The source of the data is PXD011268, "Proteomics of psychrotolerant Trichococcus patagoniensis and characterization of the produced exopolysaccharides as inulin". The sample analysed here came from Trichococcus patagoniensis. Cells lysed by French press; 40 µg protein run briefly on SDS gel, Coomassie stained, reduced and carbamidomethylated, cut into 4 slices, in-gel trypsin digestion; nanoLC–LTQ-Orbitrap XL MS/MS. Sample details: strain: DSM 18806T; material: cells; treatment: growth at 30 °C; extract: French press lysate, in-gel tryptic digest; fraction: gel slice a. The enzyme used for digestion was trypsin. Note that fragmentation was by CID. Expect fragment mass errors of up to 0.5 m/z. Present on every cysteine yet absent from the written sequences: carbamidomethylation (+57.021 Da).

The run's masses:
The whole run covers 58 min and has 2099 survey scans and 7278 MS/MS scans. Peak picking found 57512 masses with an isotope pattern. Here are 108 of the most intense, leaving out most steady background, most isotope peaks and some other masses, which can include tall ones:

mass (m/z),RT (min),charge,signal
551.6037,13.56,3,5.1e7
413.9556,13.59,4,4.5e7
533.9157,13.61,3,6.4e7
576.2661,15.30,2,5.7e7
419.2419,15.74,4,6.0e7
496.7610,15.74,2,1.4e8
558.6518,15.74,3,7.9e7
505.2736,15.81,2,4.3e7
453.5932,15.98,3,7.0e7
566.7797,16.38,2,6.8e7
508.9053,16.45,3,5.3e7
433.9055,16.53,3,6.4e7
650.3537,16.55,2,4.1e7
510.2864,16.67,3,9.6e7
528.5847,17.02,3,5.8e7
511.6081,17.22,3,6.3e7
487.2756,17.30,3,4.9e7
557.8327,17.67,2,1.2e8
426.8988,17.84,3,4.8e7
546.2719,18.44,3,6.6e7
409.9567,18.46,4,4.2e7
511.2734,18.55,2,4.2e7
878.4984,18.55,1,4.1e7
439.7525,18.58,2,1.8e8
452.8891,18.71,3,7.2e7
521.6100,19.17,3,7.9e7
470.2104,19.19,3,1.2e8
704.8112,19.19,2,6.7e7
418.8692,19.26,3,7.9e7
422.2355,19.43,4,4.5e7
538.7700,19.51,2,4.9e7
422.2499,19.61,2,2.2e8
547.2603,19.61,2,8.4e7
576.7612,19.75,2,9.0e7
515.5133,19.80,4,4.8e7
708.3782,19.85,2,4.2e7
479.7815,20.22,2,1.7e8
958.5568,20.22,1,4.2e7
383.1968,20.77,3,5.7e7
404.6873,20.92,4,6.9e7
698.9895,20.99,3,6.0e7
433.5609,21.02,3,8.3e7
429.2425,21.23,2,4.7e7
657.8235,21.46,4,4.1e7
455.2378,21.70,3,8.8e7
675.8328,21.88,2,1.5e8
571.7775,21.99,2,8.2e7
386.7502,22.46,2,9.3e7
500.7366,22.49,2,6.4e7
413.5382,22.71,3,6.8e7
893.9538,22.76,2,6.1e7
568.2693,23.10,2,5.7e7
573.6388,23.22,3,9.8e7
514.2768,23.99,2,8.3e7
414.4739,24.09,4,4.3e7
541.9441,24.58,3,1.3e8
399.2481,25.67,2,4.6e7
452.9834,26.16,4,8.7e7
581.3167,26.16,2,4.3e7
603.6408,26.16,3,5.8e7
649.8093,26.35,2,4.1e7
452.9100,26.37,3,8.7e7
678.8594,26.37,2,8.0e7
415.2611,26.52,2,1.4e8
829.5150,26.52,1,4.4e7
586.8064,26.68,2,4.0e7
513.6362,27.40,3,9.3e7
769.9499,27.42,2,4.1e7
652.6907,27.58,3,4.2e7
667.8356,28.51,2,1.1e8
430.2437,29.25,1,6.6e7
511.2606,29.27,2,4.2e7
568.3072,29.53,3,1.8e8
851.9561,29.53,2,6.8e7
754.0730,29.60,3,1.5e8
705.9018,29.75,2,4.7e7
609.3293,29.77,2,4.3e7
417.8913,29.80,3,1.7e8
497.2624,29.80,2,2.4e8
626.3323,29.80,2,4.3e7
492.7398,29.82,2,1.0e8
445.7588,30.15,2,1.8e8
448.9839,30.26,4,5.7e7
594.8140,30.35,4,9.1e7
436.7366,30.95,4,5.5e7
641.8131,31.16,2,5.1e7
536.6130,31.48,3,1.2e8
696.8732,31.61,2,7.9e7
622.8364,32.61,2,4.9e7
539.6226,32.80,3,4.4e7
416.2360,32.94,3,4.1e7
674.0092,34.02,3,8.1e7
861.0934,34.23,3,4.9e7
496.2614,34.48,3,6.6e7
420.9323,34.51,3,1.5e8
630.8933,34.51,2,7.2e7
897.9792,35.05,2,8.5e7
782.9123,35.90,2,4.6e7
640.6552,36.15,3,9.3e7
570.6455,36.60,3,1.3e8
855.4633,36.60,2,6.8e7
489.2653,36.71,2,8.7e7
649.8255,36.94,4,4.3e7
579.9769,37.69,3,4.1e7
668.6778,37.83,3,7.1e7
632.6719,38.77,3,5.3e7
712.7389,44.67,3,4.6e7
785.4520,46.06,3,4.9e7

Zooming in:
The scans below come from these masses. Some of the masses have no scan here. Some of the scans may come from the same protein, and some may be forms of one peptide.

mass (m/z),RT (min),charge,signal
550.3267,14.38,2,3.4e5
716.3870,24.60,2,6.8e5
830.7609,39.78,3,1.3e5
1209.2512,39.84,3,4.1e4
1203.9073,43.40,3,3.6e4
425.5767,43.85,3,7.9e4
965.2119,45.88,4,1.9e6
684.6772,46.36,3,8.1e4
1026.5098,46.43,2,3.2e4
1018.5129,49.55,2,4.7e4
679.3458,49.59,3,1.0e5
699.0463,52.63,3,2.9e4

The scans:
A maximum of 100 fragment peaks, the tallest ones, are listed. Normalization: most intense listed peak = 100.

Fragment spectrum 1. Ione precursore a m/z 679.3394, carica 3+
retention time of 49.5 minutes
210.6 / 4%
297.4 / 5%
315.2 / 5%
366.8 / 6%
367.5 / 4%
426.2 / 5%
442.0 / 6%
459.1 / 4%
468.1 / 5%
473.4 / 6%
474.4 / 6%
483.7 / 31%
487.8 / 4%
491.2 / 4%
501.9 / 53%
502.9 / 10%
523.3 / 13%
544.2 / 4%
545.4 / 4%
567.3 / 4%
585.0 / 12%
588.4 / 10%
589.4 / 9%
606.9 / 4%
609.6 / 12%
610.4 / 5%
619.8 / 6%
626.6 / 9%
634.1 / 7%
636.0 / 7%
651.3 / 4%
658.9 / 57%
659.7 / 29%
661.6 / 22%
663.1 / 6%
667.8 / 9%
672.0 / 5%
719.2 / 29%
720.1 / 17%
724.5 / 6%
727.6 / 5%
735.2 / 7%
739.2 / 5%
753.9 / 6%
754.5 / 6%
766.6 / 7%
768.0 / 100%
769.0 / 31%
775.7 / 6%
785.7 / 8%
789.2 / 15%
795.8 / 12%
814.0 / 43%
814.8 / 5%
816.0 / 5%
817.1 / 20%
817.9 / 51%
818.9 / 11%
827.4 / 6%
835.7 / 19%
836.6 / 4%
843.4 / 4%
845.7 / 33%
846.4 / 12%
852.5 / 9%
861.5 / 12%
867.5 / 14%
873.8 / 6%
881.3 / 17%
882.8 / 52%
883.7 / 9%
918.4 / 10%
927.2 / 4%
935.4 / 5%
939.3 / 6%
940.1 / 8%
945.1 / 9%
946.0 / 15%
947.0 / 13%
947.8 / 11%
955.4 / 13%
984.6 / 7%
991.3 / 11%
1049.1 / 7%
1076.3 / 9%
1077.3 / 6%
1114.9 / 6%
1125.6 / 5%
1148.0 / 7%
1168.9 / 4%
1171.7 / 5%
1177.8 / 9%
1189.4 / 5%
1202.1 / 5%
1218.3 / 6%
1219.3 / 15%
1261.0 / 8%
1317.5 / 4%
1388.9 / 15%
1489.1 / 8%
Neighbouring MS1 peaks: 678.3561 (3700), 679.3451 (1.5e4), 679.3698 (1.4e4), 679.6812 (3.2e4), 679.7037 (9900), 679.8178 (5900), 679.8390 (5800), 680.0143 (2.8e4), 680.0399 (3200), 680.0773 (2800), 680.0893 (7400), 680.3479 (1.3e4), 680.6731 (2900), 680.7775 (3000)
Likeliest peptide: ASIMVPNDYVGAVMEIAQK, 0.90
Fragment assignments: 523.3 [y10^2+]; 588.4 [y5]; 609.6 [b12^2+]; 719.2 [y6 or y13^2+]; 768.0 [y14^2+]; 817.9 [y15^2+]; 845.7 [b16^2+]; 881.3 [b17^2+]; 882.8 [y16^2+]; 946.0 [b18^2+]; 991.3 [b9]; 1317.5 [b13]

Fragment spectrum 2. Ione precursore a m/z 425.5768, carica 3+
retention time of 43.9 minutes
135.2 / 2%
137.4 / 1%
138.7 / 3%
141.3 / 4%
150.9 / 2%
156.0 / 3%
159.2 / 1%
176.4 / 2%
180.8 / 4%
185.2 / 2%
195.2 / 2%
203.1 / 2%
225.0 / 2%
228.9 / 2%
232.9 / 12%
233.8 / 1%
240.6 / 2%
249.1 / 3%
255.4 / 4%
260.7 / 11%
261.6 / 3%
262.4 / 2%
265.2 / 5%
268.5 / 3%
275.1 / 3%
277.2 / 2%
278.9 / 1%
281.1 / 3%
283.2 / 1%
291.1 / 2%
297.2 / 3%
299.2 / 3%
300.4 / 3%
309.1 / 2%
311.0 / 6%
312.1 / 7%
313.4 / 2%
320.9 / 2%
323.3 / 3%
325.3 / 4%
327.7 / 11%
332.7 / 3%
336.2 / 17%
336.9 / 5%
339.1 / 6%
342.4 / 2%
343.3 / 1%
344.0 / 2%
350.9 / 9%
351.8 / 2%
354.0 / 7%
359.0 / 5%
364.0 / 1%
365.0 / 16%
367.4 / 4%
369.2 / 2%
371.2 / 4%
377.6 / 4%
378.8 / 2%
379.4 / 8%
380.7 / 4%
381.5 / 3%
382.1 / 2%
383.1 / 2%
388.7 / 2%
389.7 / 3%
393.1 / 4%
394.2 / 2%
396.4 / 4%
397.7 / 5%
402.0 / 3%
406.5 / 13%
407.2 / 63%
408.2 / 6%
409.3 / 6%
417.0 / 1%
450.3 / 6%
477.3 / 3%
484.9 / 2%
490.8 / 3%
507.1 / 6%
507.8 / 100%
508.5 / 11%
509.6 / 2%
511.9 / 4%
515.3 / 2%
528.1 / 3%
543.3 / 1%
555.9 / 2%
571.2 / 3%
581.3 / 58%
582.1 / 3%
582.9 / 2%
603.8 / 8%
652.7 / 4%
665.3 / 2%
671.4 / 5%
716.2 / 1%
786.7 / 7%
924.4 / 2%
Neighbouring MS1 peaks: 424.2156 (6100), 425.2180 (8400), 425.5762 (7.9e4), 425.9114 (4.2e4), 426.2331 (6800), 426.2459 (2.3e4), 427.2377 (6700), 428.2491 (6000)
Likeliest peptide: LFDIDPWKIK, 0.98
Fragment assignments: 336.2 [y5^2+]; 507.8 [y8^2+]; 581.3 [y9^2+]; 786.7 [y6]

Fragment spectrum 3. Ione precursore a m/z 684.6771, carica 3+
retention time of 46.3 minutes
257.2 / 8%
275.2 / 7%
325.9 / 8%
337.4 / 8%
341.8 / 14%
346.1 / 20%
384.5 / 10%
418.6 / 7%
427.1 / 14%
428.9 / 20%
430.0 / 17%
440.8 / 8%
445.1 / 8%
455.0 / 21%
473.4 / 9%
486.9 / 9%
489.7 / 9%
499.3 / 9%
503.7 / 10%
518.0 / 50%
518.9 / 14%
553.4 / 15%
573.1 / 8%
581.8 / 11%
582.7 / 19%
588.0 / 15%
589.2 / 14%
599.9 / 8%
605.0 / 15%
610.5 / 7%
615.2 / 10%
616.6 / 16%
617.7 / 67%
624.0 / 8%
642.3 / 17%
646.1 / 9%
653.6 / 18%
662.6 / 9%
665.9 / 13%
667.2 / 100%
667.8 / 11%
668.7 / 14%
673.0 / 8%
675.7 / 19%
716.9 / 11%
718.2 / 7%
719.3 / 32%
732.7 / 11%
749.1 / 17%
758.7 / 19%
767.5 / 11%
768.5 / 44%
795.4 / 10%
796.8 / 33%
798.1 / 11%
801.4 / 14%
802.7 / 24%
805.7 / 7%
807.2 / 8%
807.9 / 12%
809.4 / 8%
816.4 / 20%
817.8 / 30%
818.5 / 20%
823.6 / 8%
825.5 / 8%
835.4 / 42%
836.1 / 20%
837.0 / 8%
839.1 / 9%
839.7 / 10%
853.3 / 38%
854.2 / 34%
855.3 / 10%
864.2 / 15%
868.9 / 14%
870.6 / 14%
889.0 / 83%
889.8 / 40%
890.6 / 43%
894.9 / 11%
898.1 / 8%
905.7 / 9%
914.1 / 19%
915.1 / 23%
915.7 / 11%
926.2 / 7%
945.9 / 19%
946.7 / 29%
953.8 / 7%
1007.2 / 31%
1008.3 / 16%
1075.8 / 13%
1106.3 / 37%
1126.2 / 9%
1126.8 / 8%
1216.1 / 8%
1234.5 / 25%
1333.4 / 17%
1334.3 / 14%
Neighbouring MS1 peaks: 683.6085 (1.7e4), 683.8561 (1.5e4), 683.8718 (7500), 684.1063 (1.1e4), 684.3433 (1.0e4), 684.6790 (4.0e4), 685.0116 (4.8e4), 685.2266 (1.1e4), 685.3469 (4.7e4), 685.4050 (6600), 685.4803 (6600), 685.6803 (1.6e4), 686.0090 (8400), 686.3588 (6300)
Against scan 1, the neutral mass is about 16.01 Da heavier. Moved by the same mass, divided by the ion's charge: that scan's b9 to 1007.2, b12^2+ to 617.7, b18^2+ to 953.8, y16^2+ to 890.6.
Likeliest peptide: ASIM[Oxidation]VPNDYVGAVMEIAQK, 0.99
Fragment assignments: 257.2 [y2-H2O]; 275.2 [y2]; 346.1 [y3]; 518.0 [b5]; 518.9 [b5 isotope]; 573.1 [b11-H2O^2+]; 605.0 [y11^2+]; 615.2 [b6]; 617.7 [b12^2+]; 662.6 [y12^2+]; 667.2 [b13^2+]; 719.3 [y6]; 732.7 [b14^2+]; 818.5 [y7]; 889.8 [b17^2+]; 890.6 [y16^2+]; 953.8 [b18^2+]; 1007.2 [b9]; 1008.3 [b9 isotope]; 1106.3 [b10]; 1234.5 [b12]

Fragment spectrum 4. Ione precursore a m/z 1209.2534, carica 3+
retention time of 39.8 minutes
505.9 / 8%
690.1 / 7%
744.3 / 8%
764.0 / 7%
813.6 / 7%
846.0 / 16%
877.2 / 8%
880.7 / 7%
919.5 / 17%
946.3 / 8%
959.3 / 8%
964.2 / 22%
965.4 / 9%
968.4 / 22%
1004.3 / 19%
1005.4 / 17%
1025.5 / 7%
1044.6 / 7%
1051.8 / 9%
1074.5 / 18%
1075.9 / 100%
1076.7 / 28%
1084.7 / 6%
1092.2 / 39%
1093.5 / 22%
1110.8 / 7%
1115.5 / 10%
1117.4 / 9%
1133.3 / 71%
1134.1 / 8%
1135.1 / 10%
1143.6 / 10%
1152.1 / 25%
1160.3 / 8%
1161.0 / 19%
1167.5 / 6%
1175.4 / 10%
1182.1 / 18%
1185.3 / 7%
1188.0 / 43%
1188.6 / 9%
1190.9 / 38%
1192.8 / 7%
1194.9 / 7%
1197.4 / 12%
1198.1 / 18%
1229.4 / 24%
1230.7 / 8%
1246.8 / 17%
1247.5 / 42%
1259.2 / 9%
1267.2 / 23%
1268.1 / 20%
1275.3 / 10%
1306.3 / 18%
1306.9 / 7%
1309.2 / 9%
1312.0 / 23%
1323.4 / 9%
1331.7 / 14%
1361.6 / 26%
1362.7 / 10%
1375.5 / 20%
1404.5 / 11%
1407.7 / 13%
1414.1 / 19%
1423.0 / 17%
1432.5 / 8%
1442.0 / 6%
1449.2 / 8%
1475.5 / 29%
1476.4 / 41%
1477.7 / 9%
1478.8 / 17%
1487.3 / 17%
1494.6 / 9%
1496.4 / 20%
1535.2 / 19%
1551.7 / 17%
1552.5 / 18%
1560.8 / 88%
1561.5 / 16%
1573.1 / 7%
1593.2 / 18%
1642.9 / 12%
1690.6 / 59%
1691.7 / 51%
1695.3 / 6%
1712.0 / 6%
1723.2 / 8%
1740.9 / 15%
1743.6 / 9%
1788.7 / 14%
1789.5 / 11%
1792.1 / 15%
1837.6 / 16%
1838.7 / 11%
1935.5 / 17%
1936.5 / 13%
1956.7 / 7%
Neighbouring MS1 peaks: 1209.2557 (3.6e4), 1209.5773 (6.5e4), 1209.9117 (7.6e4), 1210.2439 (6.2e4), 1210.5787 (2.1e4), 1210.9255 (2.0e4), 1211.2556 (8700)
Likeliest peptide: VNKTDGEFLEIDNPSEM[Oxidation]PDATTIQSIEEPYVK, 0.99
Fragment assignments: 744.3 [b7]; 764.0 [y6]; 877.2 [y7]; 919.5 [y16^2+]; 946.3 [y8-H2O]; 959.3 [b17-H2O^2+]; 964.2 [y8]; 965.4 [y8 isotope]; 968.4 [b17^2+]; 1004.3 [b9]; 1074.5 [b19^2+]; 1075.9 [y19^2+]; 1092.2 [y9]; 1133.3 [b10]; 1134.1 [b10 isotope]; 1160.3 [b21^2+]; 1190.9 [y21^2+]; 1229.4 [b11-NH3]; 1247.5 [y22^2+]; 1267.2 [b23^2+]; 1331.7 [b24^2+]; 1375.5 [b25^2+]; 1432.5 [y25-H2O^2+]; 1442.0 [y25^2+]; 1475.5 [b13]; 1551.7 [b28-H2O^2+]; 1560.8 [b28^2+]; 1690.6 [y15]; 1691.7 [y15 isotope]; 1788.7 [b16]; 1789.5 [b16 isotope]; 1837.6 [y16]; 1838.7 [y16 isotope]; 1935.5 [b17]; 1936.5 [b17 isotope]

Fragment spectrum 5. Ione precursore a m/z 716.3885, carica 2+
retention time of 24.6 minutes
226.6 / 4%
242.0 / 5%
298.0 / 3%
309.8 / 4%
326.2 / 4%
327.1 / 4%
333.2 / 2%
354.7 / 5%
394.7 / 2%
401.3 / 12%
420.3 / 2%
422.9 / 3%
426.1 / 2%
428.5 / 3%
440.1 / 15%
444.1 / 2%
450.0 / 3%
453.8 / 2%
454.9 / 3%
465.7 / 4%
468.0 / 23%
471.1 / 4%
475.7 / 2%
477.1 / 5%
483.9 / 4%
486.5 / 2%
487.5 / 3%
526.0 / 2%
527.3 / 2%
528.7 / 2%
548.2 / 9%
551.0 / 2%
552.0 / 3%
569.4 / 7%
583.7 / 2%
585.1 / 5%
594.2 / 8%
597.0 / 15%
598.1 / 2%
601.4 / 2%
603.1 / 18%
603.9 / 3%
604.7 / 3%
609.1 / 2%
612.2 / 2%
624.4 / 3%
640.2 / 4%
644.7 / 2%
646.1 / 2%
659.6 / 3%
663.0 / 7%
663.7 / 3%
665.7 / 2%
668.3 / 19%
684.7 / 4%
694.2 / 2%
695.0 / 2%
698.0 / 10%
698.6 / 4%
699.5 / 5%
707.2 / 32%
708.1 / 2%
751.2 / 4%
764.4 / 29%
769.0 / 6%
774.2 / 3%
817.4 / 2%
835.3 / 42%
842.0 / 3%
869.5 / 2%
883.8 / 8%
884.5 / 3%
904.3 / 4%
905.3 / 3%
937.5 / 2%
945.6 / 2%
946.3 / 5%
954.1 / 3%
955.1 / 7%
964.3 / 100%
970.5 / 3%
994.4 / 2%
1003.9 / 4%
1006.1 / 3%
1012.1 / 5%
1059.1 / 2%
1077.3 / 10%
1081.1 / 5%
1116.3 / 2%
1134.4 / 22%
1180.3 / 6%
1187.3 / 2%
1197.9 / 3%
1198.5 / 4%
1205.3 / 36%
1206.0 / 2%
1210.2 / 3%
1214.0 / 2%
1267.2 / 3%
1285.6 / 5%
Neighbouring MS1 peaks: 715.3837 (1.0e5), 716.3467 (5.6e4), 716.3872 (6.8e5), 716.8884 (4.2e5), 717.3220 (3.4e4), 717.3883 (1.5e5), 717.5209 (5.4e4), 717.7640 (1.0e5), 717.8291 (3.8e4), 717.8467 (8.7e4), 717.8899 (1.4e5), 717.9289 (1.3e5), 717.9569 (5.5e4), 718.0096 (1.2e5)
Likeliest peptide: ILAGIEATDAGSVSK, 0.99
Fragment assignments: 298.0 [b3]; 440.1 [a5]; 450.0 [b5-H2O]; 468.0 [b5]; 477.1 [y5]; 548.2 [y6]; 594.2 [y13-H2O^2+]; 597.0 [b6]; 598.1 [b6 isotope]; 603.1 [y13^2+]; 646.1 [y7-NH3]; 663.0 [y7]; 668.3 [b7]; 707.2 [precursor-H2O^2+]; 751.2 [b8-H2O]; 764.4 [y8]; 835.3 [y9]; 964.3 [y10]; 994.4 [b11-H2O]; 1077.3 [y11]; 1116.3 [y12-H2O]; 1134.4 [y12]; 1180.3 [b13-H2O]; 1187.3 [y13-H2O]; 1205.3 [y13]; 1285.6 [b14]

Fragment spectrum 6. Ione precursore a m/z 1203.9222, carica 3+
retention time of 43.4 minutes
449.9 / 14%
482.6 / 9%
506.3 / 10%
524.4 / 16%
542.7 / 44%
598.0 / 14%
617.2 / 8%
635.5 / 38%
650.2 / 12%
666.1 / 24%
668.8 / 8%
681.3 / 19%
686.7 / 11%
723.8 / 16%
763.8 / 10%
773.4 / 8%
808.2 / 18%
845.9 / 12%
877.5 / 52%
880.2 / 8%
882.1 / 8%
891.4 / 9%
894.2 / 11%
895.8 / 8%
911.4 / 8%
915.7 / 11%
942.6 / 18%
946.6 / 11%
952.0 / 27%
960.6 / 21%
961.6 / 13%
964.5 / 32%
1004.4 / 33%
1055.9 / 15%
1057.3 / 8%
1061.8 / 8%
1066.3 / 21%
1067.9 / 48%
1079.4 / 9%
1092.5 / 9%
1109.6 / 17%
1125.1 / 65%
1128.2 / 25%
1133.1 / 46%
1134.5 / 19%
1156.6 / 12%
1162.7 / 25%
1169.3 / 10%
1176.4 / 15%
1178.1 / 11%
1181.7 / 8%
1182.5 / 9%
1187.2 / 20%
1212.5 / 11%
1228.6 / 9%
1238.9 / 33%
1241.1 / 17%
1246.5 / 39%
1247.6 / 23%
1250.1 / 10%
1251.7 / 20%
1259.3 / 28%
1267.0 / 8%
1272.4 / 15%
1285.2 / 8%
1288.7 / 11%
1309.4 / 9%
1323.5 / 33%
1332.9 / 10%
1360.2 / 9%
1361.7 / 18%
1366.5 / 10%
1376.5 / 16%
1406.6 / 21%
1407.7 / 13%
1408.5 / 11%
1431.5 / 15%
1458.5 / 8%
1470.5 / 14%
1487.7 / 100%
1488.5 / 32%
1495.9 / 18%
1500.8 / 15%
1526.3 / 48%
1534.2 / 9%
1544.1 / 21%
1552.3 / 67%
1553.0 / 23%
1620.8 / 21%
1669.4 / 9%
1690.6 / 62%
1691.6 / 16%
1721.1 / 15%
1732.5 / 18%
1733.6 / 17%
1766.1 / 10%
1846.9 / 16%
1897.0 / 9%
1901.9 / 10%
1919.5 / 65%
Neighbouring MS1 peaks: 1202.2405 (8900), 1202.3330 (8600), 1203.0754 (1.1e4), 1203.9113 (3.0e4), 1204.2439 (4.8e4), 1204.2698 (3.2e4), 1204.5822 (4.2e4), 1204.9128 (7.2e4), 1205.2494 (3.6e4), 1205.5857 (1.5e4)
Compared with scan 4, this peptide measures about 15.99 Da lighter. The peaks in common include that scan's b9, y7, y8, y9 and y15. Shifted by that mass, divided by the ion's charge: that scan's b17 to 1919.5, b17^2+ to 960.6, b19^2+ to 1066.3, b24^2+ to 1323.5, b28^2+ to 1552.3.
Likeliest peptide: VNKTDGEFLEIDNPSEMPDATTIQSIEEPYVK, 0.99
Fragment assignments: 482.6 [y8^2+]; 506.3 [y4]; 617.2 [y5-H2O]; 635.5 [y5]; 681.3 [b12^2+]; 845.9 [y15^2+]; 877.5 [y7]; 891.4 [b8]; 911.4 [y16^2+]; 960.6 [b17^2+]; 964.5 [y8]; 1004.4 [b9]; 1066.3 [b19^2+]; 1067.9 [y19^2+]; 1092.5 [y9]; 1125.1 [y20^2+]; 1133.1 [y30^3+ or b10]; 1182.5 [y21^2+]; 1228.6 [b11-H2O]; 1238.9 [y22^2+]; 1246.5 [b11]; 1247.6 [b11 isotope]; 1323.5 [b24^2+]; 1360.2 [y24^2+]; 1361.7 [b12]; 1458.5 [b13-NH3]; 1526.3 [y27^2+]; 1552.3 [b28^2+]; 1690.6 [y15]; 1691.6 [y15 isotope]; 1732.5 [b31^2+]; 1919.5 [b17]

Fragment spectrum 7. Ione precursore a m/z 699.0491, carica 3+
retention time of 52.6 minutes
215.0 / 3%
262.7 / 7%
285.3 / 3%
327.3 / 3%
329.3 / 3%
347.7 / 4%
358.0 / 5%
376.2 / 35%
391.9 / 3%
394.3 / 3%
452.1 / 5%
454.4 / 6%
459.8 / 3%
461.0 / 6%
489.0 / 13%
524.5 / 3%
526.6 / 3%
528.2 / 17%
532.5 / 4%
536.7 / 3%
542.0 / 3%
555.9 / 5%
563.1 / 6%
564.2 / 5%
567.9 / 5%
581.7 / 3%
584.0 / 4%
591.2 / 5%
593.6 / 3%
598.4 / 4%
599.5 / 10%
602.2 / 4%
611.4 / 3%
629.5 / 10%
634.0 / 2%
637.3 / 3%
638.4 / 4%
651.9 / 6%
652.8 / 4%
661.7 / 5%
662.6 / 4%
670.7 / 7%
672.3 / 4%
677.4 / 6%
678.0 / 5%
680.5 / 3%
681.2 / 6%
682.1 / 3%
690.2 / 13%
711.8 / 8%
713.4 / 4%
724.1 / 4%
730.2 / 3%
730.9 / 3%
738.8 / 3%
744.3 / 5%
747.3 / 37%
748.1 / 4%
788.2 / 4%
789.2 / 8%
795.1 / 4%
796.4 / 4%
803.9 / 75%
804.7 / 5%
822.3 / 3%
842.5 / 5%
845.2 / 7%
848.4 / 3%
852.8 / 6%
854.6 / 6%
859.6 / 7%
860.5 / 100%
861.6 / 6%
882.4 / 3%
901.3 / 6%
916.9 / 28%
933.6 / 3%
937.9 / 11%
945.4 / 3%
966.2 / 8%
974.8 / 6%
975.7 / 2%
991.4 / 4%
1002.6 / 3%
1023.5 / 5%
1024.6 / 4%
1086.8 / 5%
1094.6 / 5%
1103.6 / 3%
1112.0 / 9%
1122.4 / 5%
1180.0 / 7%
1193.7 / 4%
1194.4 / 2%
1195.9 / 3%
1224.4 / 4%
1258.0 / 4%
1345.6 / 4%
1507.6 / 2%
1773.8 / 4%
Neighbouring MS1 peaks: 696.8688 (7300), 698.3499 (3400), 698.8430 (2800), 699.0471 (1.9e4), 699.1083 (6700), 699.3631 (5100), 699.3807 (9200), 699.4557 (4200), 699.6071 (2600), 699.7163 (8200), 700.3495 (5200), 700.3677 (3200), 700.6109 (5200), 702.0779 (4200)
Likeliest peptide: M[Oxidation]DILLNGEAVDALSLIVHR, 0.99
Fragment assignments: 376.2 [b3]; 489.0 [b4]; 528.2 [b10-H2O^2+ or b10-NH3^2+]; 602.2 [b5]; 629.5 [b12^2+]; 637.3 [y5]; 661.7 [y12^2+]; 690.2 [y13^2+]; 747.3 [y14^2+]; 803.9 [y15^2+]; 860.5 [y16^2+]; 916.9 [y17^2+]; 1023.5 [y9]; 1122.4 [y10]

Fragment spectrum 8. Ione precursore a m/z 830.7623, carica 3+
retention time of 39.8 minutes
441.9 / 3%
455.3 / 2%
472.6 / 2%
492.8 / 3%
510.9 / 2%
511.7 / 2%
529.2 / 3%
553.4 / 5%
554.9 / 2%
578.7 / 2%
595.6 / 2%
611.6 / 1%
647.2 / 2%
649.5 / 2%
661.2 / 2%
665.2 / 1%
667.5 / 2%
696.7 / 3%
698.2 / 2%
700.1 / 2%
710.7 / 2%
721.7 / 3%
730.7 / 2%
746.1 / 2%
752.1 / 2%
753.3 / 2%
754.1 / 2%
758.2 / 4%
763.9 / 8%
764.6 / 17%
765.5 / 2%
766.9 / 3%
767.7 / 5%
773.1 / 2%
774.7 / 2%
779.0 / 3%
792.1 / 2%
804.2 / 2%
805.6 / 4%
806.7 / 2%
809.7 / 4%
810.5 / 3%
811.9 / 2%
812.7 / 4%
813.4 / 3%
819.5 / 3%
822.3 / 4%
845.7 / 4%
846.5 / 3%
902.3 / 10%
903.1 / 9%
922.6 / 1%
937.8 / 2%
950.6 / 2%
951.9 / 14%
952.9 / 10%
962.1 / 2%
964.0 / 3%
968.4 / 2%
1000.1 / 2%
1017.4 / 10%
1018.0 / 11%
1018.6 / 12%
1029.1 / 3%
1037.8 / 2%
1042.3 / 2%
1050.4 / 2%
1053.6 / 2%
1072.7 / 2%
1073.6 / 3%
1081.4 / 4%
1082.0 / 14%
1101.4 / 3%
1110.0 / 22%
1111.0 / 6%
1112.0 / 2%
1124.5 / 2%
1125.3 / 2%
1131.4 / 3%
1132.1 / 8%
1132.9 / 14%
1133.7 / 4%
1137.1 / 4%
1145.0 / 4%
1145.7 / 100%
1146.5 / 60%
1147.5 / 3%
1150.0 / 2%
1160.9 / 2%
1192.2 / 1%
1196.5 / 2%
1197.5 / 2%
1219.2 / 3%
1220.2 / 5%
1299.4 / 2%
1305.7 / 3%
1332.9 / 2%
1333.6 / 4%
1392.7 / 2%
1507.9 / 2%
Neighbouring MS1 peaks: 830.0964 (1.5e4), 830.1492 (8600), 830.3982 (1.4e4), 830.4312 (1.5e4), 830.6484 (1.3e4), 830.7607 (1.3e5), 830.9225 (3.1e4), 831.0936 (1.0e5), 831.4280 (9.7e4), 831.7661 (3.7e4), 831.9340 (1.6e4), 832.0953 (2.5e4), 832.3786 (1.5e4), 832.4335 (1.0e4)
Likeliest peptide: TVAGQMVNALGAGEDKTTWAASLAK, 0.99
Fragment assignments: 845.7 [y17^2+]; 902.3 [y18^2+]; 951.9 [y19^2+]; 1018.0 [y20^2+]; 1082.0 [y21^2+]; 1110.0 [y22^2+]; 1145.7 [y23^2+]

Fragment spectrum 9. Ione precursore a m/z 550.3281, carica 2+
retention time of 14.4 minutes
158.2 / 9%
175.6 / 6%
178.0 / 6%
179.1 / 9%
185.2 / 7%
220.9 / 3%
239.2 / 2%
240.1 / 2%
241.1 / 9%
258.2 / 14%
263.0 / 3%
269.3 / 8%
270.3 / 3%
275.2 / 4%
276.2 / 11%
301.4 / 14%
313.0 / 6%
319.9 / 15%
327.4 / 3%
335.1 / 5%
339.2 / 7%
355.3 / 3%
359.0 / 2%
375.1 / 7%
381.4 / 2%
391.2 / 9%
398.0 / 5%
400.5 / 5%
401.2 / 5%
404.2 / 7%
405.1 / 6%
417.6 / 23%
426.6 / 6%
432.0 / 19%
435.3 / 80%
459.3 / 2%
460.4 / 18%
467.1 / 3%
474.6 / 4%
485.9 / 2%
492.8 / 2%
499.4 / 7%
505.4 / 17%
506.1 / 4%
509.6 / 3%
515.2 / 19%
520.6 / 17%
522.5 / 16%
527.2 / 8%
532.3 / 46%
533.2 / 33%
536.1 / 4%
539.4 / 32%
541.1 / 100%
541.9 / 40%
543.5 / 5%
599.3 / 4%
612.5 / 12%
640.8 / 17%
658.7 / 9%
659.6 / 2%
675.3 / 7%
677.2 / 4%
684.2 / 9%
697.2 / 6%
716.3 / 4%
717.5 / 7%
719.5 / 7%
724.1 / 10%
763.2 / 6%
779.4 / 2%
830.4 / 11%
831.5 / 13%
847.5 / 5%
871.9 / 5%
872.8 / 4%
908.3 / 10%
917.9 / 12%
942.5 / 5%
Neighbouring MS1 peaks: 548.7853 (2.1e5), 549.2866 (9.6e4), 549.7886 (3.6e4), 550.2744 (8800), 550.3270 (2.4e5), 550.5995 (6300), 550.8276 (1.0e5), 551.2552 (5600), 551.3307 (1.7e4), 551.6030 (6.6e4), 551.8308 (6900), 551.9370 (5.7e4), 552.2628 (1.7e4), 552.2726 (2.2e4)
Likeliest peptide: unidentified

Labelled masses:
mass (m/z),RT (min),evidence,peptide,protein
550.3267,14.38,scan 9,unlabelled,-
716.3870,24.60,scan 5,ILAGIEATDAGSVSK,ATP-binding cassette subfamily F protein 3 (A0A2T5I8A9)
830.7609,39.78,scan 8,TVAGQMVNALGAGEDKTTWAASLAK,gshAB
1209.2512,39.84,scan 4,VNKTDGEFLEIDNPSEM[Oxidation]PDATTIQSIEEPYVK,lepA
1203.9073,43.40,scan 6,VNKTDGEFLEIDNPSEMPDATTIQSIEEPYVK,lepA
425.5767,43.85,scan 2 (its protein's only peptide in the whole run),LFDIDPWKIK,Maltose phosphorylase (A0A2T5IQI5) (rests on one peptide)
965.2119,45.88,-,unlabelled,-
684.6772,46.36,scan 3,ASIM[Oxidation]VPNDYVGAVMEIAQK,lepA
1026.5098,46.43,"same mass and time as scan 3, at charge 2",ASIM[Oxidation]VPNDYVGAVMEIAQK,lepA
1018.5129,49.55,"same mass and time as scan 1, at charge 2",ASIMVPNDYVGAVMEIAQK,lepA
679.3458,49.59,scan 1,ASIMVPNDYVGAVMEIAQK,lepA
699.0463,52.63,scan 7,M[Oxidation]DILLNGEAVDALSLIVHR,lepA

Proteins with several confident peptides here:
- Scans 1, 3, 4, 6 and 7: 3 peptides of Elongation factor 4 (lepA, A0A2T5ILN8). These scans cover residues 383-433 and 493-511 of its 607 residues.